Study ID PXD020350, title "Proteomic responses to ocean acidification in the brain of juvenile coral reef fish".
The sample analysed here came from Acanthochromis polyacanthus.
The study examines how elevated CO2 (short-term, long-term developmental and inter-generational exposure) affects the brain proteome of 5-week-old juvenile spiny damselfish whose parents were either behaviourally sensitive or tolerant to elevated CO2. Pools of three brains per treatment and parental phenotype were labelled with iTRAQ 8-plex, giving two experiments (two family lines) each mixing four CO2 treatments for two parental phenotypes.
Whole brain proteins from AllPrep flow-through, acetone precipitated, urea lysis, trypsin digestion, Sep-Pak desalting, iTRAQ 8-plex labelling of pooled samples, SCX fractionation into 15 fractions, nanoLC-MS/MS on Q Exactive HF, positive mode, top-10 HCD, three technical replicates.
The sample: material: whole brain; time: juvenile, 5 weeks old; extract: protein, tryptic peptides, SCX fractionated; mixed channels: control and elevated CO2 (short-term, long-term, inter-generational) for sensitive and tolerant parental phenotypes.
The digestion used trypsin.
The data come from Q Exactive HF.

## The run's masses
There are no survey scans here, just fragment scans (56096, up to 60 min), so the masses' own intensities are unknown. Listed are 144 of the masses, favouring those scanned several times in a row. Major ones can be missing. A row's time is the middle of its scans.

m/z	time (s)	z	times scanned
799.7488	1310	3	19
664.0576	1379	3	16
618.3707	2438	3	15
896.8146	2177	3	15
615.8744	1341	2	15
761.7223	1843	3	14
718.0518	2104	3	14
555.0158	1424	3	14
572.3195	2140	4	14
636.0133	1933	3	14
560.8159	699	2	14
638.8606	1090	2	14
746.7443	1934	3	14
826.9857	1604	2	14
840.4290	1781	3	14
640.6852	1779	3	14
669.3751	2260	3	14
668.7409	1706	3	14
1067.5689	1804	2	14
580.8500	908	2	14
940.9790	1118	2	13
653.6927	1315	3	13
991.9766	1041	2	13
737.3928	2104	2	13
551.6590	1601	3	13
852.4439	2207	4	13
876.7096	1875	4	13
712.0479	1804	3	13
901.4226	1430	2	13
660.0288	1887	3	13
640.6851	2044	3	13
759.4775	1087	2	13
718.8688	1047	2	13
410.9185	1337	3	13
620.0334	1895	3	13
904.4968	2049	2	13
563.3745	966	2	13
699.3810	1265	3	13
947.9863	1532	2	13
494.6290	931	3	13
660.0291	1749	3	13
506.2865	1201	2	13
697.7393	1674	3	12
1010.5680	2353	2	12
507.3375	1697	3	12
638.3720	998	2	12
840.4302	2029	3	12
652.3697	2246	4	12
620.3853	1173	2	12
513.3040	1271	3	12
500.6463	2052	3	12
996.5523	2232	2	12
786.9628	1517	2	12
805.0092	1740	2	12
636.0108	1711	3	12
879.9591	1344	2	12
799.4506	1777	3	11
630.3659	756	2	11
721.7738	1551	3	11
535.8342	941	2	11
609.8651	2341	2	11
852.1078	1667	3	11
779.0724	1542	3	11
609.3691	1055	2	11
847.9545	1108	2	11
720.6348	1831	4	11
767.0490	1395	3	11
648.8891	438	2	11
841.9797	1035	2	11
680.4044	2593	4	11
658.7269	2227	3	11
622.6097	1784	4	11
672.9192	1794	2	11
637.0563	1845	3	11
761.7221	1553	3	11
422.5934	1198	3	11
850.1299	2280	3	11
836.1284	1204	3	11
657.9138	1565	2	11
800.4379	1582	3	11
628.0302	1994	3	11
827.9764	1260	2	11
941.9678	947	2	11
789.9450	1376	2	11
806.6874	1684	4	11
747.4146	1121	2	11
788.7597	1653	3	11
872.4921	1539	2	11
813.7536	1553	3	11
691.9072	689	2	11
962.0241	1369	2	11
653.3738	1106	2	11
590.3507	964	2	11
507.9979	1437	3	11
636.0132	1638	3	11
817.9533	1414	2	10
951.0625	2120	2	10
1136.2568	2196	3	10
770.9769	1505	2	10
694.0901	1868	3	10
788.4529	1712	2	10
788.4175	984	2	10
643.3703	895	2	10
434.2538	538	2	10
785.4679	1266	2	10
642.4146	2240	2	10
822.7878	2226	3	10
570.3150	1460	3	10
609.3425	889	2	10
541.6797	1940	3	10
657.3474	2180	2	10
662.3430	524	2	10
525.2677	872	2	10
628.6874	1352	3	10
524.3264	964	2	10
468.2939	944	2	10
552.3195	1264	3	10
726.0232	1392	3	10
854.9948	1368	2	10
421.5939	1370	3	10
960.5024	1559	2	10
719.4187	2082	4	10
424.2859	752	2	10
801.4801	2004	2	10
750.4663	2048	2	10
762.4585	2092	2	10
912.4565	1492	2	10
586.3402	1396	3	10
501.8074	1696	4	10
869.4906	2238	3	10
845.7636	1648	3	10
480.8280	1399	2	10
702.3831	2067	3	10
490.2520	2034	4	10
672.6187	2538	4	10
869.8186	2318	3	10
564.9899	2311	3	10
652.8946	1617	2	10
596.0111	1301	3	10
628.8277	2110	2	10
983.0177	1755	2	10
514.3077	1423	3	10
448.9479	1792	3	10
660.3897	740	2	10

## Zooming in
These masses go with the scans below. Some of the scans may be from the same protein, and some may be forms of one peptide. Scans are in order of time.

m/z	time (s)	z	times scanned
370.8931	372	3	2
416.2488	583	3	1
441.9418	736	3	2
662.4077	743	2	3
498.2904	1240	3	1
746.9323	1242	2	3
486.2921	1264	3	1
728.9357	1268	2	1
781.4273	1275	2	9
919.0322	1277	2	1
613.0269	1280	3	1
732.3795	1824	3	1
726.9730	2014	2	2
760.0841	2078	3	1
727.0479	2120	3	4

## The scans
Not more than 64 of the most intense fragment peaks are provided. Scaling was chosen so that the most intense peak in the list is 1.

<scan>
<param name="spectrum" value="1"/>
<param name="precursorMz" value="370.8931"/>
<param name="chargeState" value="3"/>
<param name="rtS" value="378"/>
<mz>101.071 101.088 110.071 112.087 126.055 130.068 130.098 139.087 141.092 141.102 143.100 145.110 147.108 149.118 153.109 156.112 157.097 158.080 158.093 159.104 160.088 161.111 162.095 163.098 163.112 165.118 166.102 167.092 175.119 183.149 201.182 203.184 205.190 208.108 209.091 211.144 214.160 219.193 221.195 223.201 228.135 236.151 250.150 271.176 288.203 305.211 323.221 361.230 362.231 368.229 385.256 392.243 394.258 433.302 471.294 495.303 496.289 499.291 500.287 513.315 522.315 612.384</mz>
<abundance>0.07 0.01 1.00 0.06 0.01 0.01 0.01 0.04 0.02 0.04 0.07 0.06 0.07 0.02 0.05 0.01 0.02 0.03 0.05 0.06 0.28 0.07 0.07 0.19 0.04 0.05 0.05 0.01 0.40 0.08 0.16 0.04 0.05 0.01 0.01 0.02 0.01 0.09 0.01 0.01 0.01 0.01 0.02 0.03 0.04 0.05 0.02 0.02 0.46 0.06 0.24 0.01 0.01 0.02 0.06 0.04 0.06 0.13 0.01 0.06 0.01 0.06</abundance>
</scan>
Matches:
  [+304.2054]-GHVQPIR (confident, 99%)
From: 40S ribosomal protein S26 (A0A3Q1GPX3)
Matched peaks:
110.071  immonium H
362.231  b(1)
175.119  y(1)
385.256  y(3)
499.291  b(2)
183.149  int(PI-CO)
101.071  immonium Q
471.294  a(2)
368.229  y(3)-NH3
496.289  y(4)-NH3
612.384  y(5)
112.087  immonium R-NH3
513.315  y(4)
158.093  y(1)-NH3
305.211  whole tag
495.303  y(4)-H2O
288.203  y(2)
271.176  y(2)-NH3
211.144  int(PI)
250.150  b(2) 2+
228.135  int(VQ)

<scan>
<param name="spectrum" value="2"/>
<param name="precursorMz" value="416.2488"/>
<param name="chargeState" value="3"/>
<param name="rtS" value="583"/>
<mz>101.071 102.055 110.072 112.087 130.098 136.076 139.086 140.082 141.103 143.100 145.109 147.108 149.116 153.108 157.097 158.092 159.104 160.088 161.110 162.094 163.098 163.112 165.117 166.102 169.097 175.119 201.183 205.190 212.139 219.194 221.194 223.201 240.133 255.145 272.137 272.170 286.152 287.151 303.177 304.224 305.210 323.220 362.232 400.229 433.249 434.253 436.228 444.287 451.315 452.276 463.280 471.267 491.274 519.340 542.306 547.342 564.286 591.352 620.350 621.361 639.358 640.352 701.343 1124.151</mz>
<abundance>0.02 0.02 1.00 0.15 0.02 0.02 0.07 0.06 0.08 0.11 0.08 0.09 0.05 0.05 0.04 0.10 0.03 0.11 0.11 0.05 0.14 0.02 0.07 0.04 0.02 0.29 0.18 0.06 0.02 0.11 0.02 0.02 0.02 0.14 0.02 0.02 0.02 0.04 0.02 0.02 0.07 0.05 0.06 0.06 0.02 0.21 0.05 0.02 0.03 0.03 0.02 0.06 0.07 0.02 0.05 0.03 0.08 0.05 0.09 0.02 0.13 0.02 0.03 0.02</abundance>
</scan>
Matches:
  [+304.2054]-FRPAAGAPR (confident, 99%)
From: 40S ribosomal protein S26 (A0A3Q1GPX3)
Matched peaks:
175.119  y(1)
112.087  immonium R-NH3
255.145  y(2)-NH3
639.358  y(7)
158.092  y(1)-NH3
305.210  whole tag
471.267  y(5)
400.229  y(4)
591.352  b(2)-NH3
542.306  y(6)
452.276  b(1)
272.170  y(2)

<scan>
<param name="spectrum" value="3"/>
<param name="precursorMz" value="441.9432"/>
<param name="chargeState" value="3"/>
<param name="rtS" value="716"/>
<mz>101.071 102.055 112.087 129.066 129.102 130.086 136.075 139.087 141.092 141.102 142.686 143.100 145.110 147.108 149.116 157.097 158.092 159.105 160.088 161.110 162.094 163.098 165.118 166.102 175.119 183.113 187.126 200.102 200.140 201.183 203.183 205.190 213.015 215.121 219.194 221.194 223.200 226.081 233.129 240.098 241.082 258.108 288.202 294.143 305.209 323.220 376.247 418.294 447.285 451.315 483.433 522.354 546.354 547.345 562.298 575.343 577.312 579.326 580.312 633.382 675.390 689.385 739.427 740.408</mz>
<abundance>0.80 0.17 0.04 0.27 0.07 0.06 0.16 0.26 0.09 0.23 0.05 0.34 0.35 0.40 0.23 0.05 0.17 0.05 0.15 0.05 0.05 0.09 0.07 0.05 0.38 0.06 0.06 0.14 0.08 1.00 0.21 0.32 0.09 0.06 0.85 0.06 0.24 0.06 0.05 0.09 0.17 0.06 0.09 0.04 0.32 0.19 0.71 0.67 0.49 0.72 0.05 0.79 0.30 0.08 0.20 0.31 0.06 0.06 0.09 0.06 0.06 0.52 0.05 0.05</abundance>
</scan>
Matches:
  [+304.2054]-AAQNIAK[+304.2054] (confident, 99%)
From: Prohibitin (A0A3Q1G9X9)
Matched peaks:
101.071  immonium Q
522.354  y(2)
451.315  y(1)
376.247  b(1)
689.385  b(4)
447.285  b(2)
305.209  whole tag
575.343  b(3)
547.345  a(3)

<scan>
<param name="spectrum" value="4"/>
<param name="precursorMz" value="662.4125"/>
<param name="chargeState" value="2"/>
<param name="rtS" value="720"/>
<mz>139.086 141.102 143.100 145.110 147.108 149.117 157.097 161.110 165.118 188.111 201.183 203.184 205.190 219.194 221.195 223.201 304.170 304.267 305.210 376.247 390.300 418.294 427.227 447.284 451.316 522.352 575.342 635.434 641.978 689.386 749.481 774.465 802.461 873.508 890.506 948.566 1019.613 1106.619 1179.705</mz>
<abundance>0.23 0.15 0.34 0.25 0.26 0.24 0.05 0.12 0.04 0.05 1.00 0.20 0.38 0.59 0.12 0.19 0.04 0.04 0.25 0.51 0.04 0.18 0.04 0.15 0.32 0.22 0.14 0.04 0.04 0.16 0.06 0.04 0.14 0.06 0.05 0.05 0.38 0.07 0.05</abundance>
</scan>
Same neutral mass as scan 3, in a different charge state and at about the same time. Recurring here: scan 3's b(1), b(2), b(3), b(4), y(1) and y(2).
Matches:
  [+304.2054]-AAQNIAK[+304.2054] (confident, 99%)
From: Prohibitin (A0A3Q1G9X9)
Matched peaks:
376.247  b(1)
451.316  y(1)
305.210  whole tag
522.352  y(2)
689.386  b(4)
447.284  b(2)
575.342  b(3)
802.461  b(5)
873.508  b(6)
749.481  y(4)
948.566  y(6)
427.227  int(AQNI)
635.434  y(3)

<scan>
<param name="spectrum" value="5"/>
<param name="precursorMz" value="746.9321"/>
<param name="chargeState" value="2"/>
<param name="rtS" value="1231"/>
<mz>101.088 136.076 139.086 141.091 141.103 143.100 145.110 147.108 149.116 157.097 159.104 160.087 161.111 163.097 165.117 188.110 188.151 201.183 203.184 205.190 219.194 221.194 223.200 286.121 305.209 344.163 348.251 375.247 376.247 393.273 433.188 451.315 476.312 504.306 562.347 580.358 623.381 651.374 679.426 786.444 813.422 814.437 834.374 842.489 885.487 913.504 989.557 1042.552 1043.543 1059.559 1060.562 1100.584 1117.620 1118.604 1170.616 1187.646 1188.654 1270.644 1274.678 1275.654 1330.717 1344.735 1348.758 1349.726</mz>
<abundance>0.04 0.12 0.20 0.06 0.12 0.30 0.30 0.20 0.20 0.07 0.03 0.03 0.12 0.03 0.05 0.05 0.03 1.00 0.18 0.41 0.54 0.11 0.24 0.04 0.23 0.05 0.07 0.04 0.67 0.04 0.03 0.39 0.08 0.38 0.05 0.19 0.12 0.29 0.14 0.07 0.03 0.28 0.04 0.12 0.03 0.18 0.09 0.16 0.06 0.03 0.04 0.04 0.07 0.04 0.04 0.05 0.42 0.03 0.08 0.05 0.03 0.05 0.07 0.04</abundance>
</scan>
Matches:
  [+304.2054]-AQFYVEK[+304.2054] (confident, 99%)
From: Prohibitin (A0A3Q1G9X9)
Matched peaks:
376.247  b(1)
451.315  y(1)
504.306  b(2)
651.374  b(3)
814.437  b(4)
305.209  whole tag
580.358  y(2)
913.504  b(5)
1042.552  b(6)
679.426  y(3)
623.381  a(3)
842.489  y(4)
136.076  immonium Y
989.557  y(5)
476.312  a(2)
1117.620  y(6)
786.444  a(4)
348.251  a(1)
562.347  y(2)-H2O
1100.584  y(6)-NH3

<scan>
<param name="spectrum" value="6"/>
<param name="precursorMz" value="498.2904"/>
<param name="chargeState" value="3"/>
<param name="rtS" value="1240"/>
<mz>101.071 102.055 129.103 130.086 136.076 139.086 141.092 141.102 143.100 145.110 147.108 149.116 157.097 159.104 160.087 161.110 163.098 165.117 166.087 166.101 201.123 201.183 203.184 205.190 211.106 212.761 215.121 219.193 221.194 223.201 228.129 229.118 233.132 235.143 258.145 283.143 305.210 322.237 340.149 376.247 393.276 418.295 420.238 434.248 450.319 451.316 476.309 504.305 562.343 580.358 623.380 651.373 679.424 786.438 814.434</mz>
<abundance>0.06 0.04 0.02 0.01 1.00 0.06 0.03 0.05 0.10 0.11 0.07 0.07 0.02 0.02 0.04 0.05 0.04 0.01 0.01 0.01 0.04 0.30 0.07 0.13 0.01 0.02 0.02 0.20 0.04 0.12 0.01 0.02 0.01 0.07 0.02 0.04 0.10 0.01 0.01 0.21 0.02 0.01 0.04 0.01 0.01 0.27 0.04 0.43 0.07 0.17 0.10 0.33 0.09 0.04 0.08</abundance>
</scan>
The same neutral mass as scan 5, in a different charge state and at about the same time. The peaks in common include that scan's b(1), b(2), b(3), b(4), y(1), y(2) and y(3).
Matches:
  [+304.2054]-AQFYVEK[+304.2054] (confident, 99%)
From: Prohibitin (A0A3Q1G9X9)
Matched peaks:
136.076  immonium Y
504.305  b(2)
651.373  b(3)
451.316  y(1)
376.247  b(1)
580.358  y(2)
305.210  whole tag
623.380  a(3)
679.424  y(3)
814.434  b(4)
562.343  y(2)-H2O
101.071  immonium Q
786.438  a(4)
201.123  int(VE-CO)
476.309  a(2)
102.055  immonium E
229.118  int(VE)
211.106  int(VE-H2O)

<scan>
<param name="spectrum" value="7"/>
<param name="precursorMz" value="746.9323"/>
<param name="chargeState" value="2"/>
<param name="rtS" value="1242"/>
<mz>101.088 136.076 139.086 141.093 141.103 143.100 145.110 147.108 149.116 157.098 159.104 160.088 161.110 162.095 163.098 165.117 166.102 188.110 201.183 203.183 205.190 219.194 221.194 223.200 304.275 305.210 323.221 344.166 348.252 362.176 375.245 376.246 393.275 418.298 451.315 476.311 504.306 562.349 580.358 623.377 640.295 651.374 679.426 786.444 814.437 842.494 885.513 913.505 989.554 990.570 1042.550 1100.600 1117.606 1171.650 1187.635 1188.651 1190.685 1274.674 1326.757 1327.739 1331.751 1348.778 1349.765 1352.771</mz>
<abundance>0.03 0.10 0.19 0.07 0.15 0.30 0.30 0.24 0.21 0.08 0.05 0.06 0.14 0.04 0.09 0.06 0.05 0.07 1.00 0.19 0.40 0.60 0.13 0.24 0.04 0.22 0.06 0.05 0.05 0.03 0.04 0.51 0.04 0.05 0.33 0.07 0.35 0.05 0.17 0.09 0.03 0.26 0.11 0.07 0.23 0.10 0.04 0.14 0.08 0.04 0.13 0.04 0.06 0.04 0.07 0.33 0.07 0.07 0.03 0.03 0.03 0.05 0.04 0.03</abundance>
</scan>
The same precursor as scan 5 and at about the same time. Shared peaks include that scan's b(5), b(6), y(1), y(2), y(3), y(4), y(5) and y(6).
Matches:
  [+304.2054]-AQFYVEK[+304.2054] (confident, 99%)
From: Prohibitin (A0A3Q1G9X9)
Matched peaks:
376.246  b(1)
504.306  b(2)
451.315  y(1)
651.374  b(3)
814.437  b(4)
305.210  whole tag
580.358  y(2)
913.505  b(5)
1042.550  b(6)
679.426  y(3)
842.494  y(4)
136.076  immonium Y
623.377  a(3)
989.554  y(5)
786.444  a(4)
476.311  a(2)
1117.606  y(6)
348.252  a(1)
562.349  y(2)-H2O
885.513  a(5)

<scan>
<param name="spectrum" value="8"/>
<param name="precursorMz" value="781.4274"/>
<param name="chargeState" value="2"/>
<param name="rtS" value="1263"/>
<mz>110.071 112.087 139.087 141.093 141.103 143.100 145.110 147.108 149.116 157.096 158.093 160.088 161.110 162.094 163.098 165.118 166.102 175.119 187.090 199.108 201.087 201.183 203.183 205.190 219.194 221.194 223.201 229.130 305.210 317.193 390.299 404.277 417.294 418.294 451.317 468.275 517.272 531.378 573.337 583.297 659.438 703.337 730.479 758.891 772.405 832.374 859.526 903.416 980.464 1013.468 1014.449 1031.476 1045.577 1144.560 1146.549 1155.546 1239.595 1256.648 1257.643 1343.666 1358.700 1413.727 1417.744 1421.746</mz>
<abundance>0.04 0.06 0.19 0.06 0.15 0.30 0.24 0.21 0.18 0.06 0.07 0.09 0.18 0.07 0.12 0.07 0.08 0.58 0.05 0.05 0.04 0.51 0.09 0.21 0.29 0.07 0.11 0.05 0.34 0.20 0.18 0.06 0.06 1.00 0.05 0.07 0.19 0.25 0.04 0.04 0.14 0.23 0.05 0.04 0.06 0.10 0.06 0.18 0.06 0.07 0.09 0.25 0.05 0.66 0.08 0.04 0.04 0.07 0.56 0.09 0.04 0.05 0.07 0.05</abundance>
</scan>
Matches:
  [+304.2054]-IIQAEGEAEAAR (confident, 99%)
From: a variant or close relative of Prohibitin (A0A3Q1G9X9)
Matched peaks:
418.294  b(1)
1144.560  y(11)
175.119  y(1)
305.210  whole tag
531.378  b(2)
1031.476  y(10)
703.337  y(7)
317.193  y(3)
517.272  y(5)
390.299  a(1)
903.416  y(9)
659.438  b(3)
832.374  y(8)
1014.449  y(10)-NH3
1013.468  y(10)-H2O
158.093  y(1)-NH3
112.087  immonium R-NH3
859.526  b(5)
730.479  b(4)
229.130  y(2)-NH3
1045.577  b(7)
201.087  int(AE)

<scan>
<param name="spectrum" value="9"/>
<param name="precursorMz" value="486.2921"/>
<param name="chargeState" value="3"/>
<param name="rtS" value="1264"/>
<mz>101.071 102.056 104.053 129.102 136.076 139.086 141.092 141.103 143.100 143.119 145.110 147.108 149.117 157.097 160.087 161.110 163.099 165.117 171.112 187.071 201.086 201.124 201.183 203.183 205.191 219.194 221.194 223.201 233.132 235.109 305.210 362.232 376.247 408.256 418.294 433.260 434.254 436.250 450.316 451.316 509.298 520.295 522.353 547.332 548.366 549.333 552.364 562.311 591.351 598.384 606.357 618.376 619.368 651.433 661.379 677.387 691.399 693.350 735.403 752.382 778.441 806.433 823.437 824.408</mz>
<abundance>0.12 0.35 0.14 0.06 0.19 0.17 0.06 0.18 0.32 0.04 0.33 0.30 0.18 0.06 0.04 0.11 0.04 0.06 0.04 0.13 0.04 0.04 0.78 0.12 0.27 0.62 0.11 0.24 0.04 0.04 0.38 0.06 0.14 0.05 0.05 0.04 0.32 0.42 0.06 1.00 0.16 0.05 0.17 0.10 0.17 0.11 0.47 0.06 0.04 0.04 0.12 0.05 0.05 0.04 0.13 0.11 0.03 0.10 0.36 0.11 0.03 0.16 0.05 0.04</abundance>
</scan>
Matches:
  [+304.2054]-MLGEAVTK[+304.2054] (confident, 99%)
From: Prohibitin (A0A3Q1G9X9)
Matched peaks:
451.316  y(1)
552.364  y(2)
436.250  b(1)
305.210  whole tag
735.403  b(4)
102.056  immonium E
806.433  b(5)
104.053  immonium M
606.357  b(3)
549.333  b(2)
408.256  a(1)
651.433  y(3)
778.441  a(5)

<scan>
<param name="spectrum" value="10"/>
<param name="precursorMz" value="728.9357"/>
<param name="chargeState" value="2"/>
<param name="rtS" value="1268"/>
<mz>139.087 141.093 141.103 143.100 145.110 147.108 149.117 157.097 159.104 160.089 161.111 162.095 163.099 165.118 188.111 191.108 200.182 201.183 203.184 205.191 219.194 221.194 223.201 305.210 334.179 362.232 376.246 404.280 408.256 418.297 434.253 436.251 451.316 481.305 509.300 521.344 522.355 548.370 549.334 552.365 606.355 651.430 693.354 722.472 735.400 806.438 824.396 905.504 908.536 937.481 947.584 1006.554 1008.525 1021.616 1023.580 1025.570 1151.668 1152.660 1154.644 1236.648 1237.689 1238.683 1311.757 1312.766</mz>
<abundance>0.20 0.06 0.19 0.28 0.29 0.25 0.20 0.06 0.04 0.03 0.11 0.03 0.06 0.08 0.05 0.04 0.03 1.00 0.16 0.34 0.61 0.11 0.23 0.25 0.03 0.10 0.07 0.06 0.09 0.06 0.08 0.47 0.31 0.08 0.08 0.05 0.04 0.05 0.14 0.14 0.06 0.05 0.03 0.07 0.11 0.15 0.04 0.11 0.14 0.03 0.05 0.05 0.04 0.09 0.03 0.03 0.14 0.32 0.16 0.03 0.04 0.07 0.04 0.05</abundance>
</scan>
The same neutral mass as scan 9, in a different charge state and at about the same time. Recurring here: scan 9's b(1), b(2), b(3), b(4), b(5), y(1), y(2) and y(3).
Matches:
  [+304.2054]-MLGEAVTK[+304.2054] (confident, 99%)
From: Prohibitin (A0A3Q1G9X9)
Matched peaks:
436.251  b(1)
451.316  y(1)
305.210  whole tag
806.438  b(5)
549.334  b(2)
552.365  y(2)
908.536  y(6)
735.400  b(4)
905.504  b(6)
408.256  a(1)
1021.616  y(7)
722.472  y(4)
606.355  b(3)
651.430  y(3)
521.344  a(2)
1006.554  b(7)

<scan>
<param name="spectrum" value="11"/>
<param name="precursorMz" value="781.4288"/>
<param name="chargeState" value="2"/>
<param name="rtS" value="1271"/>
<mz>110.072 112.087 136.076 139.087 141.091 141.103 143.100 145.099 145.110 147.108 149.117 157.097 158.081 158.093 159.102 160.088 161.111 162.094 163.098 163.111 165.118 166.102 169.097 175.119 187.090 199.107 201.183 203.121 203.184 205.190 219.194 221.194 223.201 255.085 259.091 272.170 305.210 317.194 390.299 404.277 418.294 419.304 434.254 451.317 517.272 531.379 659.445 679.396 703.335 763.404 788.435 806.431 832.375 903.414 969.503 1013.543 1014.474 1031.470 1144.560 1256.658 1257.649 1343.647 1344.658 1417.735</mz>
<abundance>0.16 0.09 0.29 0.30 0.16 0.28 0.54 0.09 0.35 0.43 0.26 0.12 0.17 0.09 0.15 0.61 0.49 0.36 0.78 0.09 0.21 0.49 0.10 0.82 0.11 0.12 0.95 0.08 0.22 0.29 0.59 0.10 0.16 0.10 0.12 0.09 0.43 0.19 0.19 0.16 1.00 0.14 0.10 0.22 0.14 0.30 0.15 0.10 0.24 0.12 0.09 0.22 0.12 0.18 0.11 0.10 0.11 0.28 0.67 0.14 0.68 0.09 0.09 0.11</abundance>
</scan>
The same precursor as scan 8 and at about the same time. Shared peaks include scan 8's y(1), y(3), y(5), y(7), y(8), y(9), y(10) and y(11).
Matches:
  [+304.2054]-IIQAEGEAEAAR (confident, 99%)
From: a variant or close relative of Prohibitin (A0A3Q1G9X9)
Matched peaks:
418.294  b(1)
175.119  y(1)
1144.560  y(11)
305.210  whole tag
531.379  b(2)
1031.470  y(10)
703.335  y(7)
317.194  y(3)
390.299  a(1)
903.414  y(9)
659.445  b(3)
517.272  y(5)
832.375  y(8)
158.093  y(1)-NH3
112.087  immonium R-NH3

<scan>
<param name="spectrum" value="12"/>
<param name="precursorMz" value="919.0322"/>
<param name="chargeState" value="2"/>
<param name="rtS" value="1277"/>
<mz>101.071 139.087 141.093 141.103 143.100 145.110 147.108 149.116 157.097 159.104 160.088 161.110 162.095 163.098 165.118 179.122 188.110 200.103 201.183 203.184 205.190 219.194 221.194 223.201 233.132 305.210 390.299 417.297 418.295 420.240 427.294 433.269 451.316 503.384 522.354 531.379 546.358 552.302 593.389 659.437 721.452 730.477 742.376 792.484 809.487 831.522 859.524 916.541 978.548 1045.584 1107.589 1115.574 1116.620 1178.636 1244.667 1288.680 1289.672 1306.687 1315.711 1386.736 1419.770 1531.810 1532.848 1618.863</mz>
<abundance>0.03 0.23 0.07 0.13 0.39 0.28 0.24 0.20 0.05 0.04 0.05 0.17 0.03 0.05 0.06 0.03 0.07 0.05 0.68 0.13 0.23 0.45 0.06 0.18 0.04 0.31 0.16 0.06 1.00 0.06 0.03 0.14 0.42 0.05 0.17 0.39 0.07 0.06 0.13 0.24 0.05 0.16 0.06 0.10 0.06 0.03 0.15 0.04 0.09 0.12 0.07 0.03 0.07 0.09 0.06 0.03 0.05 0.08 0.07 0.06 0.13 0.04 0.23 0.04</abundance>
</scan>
Matches:
  [+304.2054]-IIQAEGEAQAAK[+304.2054] (confident, 99%)
From: Prohibitin (A0A3Q1G9X9)
Matched peaks:
418.295  b(1)
451.316  y(1)
531.379  b(2)
305.210  whole tag
659.437  b(3)
522.354  y(2)
730.477  b(4)
390.299  a(1)
859.524  b(5)
593.389  y(3)
1419.770  y(11)
1045.584  b(7)
792.484  y(5)
978.548  y(7)
1178.636  y(9)
1306.687  y(10)
1116.620  b(8)
1315.711  b(10)
1107.589  y(8)
1244.667  b(9)
1386.736  b(11)
721.452  y(4)
503.384  a(2)
1289.672  y(10)-NH3
200.103  int(QA)
916.541  b(6)
101.071  immonium Q
831.522  a(5)
1288.680  y(10)-H2O

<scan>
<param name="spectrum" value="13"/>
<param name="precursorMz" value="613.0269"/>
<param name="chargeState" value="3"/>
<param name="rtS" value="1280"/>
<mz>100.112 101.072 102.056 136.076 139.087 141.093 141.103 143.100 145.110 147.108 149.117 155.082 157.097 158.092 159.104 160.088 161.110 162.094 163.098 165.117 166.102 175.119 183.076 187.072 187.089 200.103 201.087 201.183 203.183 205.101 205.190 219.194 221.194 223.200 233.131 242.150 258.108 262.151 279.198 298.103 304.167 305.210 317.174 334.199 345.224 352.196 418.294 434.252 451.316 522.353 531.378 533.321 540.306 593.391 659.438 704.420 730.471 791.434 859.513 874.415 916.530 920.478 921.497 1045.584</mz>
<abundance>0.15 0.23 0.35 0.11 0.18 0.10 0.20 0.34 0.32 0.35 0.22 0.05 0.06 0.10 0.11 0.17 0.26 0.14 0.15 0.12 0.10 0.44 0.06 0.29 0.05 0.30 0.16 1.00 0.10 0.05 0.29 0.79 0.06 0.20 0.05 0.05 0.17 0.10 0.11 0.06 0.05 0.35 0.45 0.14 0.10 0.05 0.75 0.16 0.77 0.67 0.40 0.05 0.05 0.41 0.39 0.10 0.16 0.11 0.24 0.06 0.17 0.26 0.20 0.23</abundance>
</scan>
Same neutral mass as scan 12, at another charge and at about the same time. Recurring here: that scan's b(3), b(4), b(5), b(6), b(7), y(1), y(2) and y(3).
Matches:
  [+304.2054]-IIQAEGEAQAAK[+304.2054] (confident, 99%)
From: Prohibitin (A0A3Q1G9X9)
Matched peaks:
451.316  y(1)
418.294  b(1)
522.353  y(2)
593.391  y(3)
531.378  b(2)
659.438  b(3)
305.210  whole tag
102.056  immonium E
859.513  b(5)
1045.584  b(7)
101.072  immonium Q
258.108  int(AEG)
916.530  b(6)
730.471  b(4)
704.420  y(4)-NH3

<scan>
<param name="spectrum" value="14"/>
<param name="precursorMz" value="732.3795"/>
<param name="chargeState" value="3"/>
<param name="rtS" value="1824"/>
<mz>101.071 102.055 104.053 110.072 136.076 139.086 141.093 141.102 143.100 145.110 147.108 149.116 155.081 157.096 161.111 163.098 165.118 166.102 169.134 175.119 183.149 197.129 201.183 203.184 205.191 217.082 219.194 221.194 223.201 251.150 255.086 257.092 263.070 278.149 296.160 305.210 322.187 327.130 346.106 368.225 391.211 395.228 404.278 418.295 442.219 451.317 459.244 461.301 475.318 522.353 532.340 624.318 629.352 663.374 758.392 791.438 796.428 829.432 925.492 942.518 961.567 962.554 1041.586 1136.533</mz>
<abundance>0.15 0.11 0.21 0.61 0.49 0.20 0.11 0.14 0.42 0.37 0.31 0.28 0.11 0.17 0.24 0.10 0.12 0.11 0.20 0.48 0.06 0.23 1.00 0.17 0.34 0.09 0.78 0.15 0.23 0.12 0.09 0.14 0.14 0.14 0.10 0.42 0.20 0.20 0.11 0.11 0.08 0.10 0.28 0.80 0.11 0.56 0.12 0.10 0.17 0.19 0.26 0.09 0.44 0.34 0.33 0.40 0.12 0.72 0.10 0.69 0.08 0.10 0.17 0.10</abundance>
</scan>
Matches:
  [+304.2054]-IGGMQM[+15.9949]DTVLAEGLHFR (confident, 99%)
From: Prohibitin (A0A3Q1G9X9)
Matched peaks:
418.295  b(1)
829.432  y(7)
942.518  y(8)
110.072  immonium H
175.119  y(1)
629.352  y(5)
305.210  whole tag
791.438  b(5)
663.374  b(4)
758.392  y(6)
532.340  b(3)
104.053  immonium M
322.187  y(2)
475.318  b(2)
1041.586  y(9)
101.071  immonium Q
459.244  y(3)
102.055  immonium E
442.219  y(3)-NH3
925.492  y(8)-NH3
1136.533  b(8)-H2O

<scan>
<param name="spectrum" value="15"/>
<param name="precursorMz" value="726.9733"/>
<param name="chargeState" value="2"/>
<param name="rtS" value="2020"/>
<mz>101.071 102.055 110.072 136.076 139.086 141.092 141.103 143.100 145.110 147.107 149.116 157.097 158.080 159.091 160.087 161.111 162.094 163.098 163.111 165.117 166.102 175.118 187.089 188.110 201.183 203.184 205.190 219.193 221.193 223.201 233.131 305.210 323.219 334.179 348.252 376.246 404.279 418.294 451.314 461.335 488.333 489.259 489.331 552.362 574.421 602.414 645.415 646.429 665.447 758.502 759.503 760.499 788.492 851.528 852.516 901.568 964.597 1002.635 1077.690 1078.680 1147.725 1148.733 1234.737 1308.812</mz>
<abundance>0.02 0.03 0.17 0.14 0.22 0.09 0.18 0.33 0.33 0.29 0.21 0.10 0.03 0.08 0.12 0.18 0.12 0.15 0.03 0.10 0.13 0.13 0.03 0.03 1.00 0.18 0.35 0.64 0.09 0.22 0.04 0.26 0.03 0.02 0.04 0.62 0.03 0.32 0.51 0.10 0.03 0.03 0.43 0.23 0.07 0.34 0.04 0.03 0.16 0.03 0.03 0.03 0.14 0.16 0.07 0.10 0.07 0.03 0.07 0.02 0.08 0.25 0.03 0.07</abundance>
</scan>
Matches:
  [+304.2054]-ALLWLTK[+304.2054] (confident, 99%)
From: Regulator of microtubule dynamics protein 1 (A0A3Q1HP67)
Matched peaks:
376.246  b(1)
451.314  y(1)
489.331  b(2)
602.414  b(3)
305.210  whole tag
552.362  y(2)
851.528  y(4)
665.447  y(3)
788.492  b(4)
461.335  a(2)
901.568  b(5)
159.091  immonium W
574.421  a(3)
964.597  y(5)
1077.690  y(6)
348.252  a(1)
1002.635  b(6)
760.499  a(4)

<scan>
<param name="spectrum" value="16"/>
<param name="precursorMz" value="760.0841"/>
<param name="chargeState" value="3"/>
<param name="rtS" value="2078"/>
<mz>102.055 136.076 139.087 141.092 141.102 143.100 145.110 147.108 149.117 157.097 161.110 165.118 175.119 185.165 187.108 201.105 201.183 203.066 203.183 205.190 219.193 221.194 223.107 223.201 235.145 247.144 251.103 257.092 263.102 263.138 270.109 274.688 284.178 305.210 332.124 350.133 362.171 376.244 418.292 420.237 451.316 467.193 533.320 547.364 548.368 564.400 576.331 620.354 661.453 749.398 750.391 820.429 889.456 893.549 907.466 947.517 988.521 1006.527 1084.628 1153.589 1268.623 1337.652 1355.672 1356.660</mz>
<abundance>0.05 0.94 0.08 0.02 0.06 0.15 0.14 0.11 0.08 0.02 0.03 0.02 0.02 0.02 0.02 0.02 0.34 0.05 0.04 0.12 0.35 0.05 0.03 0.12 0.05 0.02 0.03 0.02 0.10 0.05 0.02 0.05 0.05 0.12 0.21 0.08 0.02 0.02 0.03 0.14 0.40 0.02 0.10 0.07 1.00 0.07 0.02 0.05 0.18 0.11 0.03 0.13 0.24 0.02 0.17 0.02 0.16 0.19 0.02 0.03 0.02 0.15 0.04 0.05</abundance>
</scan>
Matches:
  [+304.2054]-DISEASVFDSYVLPK[+304.2054] (confident, 99%)
From: 40S ribosomal protein S26 (A0A3Q1GPX3)
Matched peaks:
548.368  y(2)
136.076  immonium Y
451.316  y(1)
889.456  b(6)-H2O
332.124  int(FDS-H2O)
1006.527  b(7)
661.453  y(3)
907.466  b(6)
988.521  b(7)-H2O
1337.652  b(10)-H2O
420.237  b(1)
820.429  b(5)
305.210  whole tag
749.398  b(4)
533.320  b(2)
263.102  int(FD)
350.133  int(FDS)
203.066  int(DS)
620.354  b(3)
274.688  y(2) 2+
235.145  int(YV-CO)
263.138  int(YV)
102.055  immonium E
1355.672  b(10)
251.103  int(SY)
1153.589  b(8)
223.107  int(SY-CO)
1268.623  b(9)
187.108  int(SV)
247.144  int(VF)
362.171  int(VFD)

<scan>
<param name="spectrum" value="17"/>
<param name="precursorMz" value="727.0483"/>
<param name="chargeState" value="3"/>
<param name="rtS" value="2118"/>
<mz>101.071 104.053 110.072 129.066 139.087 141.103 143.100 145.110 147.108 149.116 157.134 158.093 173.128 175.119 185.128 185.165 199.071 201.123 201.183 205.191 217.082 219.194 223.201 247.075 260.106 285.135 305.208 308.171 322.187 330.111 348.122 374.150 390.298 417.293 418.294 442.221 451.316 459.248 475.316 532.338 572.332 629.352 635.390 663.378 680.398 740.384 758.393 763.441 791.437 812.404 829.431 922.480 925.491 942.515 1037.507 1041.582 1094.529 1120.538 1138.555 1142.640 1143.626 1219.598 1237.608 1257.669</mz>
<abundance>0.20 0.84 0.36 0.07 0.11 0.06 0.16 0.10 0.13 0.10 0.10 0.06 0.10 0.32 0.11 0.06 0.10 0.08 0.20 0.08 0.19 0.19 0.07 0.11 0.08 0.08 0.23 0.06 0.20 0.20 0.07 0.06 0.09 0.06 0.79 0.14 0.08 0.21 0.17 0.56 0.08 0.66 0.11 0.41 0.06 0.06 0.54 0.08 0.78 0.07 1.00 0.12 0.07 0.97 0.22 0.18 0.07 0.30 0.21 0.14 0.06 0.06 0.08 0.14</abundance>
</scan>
Against scan 14, this peptide measures about 15.99 Da lighter. The peaks in common include scan 14's y(1), y(2), y(3), y(5), y(6), y(7), y(8) and y(9).
Matches:
  [+304.2054]-IGGMQMDTVLAEGLHFR (confident, 99%)
From: Prohibitin (A0A3Q1G9X9)
Matched peaks:
829.431  y(7)
942.515  y(8)
104.053  immonium M
418.294  b(1)
791.437  b(5)
629.352  y(5)
532.338  b(3)
758.393  y(6)
663.378  b(4)
110.072  immonium H
175.119  y(1)
1120.538  b(8)-H2O
1037.507  b(7)
459.248  y(3)
1138.555  b(8)
101.071  immonium Q
322.187  y(2)
330.111  int(MDT-H2O)
217.082  int(DT)
1041.582  y(9)
475.316  b(2)
1142.640  y(10)
1257.669  y(11)
442.221  y(3)-NH3
922.480  b(6)
185.128  int(LA)
247.075  int(MD)
635.390  a(4)
199.071  int(DT-H2O)
157.134  int(LA-CO)
173.128  int(TV-CO)
390.298  a(1)
1237.608  b(9)
201.123  int(TV)
763.441  a(5)
572.332  y(4)
260.106  int(MQ)
285.135  int(HF)
812.404  y(7)-NH3
925.491  y(8)-NH3
348.122  int(MDT)
374.150  int(GGMQ)
1219.598  b(9)-H2O
158.093  y(1)-NH3
308.171  int(GLH)
740.384  y(6)-H2O

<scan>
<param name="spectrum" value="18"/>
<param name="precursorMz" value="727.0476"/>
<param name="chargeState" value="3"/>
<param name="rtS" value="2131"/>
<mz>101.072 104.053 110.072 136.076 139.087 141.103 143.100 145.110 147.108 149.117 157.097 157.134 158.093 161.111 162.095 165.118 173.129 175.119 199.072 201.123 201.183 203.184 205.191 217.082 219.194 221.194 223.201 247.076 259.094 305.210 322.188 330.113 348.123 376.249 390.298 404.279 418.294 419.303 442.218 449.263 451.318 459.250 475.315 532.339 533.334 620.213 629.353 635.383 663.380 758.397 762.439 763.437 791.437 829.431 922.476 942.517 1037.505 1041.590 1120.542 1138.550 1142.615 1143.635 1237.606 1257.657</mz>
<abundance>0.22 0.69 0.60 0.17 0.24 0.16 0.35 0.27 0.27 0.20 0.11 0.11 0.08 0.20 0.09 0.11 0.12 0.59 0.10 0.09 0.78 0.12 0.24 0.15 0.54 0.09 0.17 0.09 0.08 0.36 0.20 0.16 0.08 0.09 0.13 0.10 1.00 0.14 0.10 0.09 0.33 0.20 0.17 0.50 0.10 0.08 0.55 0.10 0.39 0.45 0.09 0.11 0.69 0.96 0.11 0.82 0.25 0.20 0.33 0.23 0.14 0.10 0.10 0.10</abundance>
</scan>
Same precursor as scan 17 and at about the same time. Recurring here: scan 17's y(3), y(5), y(6), y(7), y(8), y(9), y(10) and y(11).
Matches:
  [+304.2054]-IGGMQMDTVLAEGLHFR (confident, 99%)
From: Prohibitin (A0A3Q1G9X9)
Matched peaks:
418.294  b(1)
829.431  y(7)
942.517  y(8)
791.437  b(5)
104.053  immonium M
110.072  immonium H
175.119  y(1)
629.353  y(5)
532.339  b(3)
758.397  y(6)
663.380  b(4)
305.210  whole tag
1120.542  b(8)-H2O
1037.505  b(7)
1138.550  b(8)
101.072  immonium Q
322.188  y(2)
1041.590  y(9)
459.250  y(3)
475.315  b(2)
330.113  int(MDT-H2O)
217.082  int(DT)
1142.615  y(10)
390.298  a(1)
173.129  int(TV-CO)
922.476  b(6)
199.072  int(DT-H2O)
635.383  a(4)
442.218  y(3)-NH3
1257.657  y(11)
1237.606  b(9)
247.076  int(MD)
201.123  int(TV)
348.123  int(MDT)
158.093  y(1)-NH3

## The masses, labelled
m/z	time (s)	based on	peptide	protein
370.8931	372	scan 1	[+304.2054]-GHVQPIR	40S ribosomal protein S26 (A0A3Q1GPX3)
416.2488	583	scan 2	[+304.2054]-FRPAAGAPR	40S ribosomal protein S26 (A0A3Q1GPX3)
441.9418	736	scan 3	[+304.2054]-AAQNIAK[+304.2054]	Prohibitin (A0A3Q1G9X9)
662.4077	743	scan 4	[+304.2054]-AAQNIAK[+304.2054]	Prohibitin (A0A3Q1G9X9)
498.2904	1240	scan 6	[+304.2054]-AQFYVEK[+304.2054]	Prohibitin (A0A3Q1G9X9)
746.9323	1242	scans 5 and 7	[+304.2054]-AQFYVEK[+304.2054]	Prohibitin (A0A3Q1G9X9)
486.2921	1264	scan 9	[+304.2054]-MLGEAVTK[+304.2054]	Prohibitin (A0A3Q1G9X9)
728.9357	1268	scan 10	[+304.2054]-MLGEAVTK[+304.2054]	Prohibitin (A0A3Q1G9X9)
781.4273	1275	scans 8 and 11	[+304.2054]-IIQAEGEAEAAR	a variant or close relative of Prohibitin (A0A3Q1G9X9)
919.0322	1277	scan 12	[+304.2054]-IIQAEGEAQAAK[+304.2054]	Prohibitin (A0A3Q1G9X9)
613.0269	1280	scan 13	[+304.2054]-IIQAEGEAQAAK[+304.2054]	Prohibitin (A0A3Q1G9X9)
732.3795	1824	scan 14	[+304.2054]-IGGMQM[+15.9949]DTVLAEGLHFR	Prohibitin (A0A3Q1G9X9)
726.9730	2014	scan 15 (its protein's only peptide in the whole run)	[+304.2054]-ALLWLTK[+304.2054]	Regulator of microtubule dynamics protein 1 (A0A3Q1HP67) (rests on one peptide)
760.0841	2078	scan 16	[+304.2054]-DISEASVFDSYVLPK[+304.2054]	40S ribosomal protein S26 (A0A3Q1GPX3)
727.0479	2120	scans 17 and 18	[+304.2054]-IGGMQMDTVLAEGLHFR	Prohibitin (A0A3Q1G9X9)

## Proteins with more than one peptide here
- Scans 1, 2 and 16: 3 peptides of 40S ribosomal protein S26 (A0A3Q1GPX3). These scans cover residues 16-22, 52-66 and 101-109 of its 115 residues.
- Scans 3, 4, 5, 6, 7, 8, 9, 10, 11, 12, 13, 14, 17 and 18: 6 peptides of Prohibitin (A0A3Q1G9X9) or of its close relatives.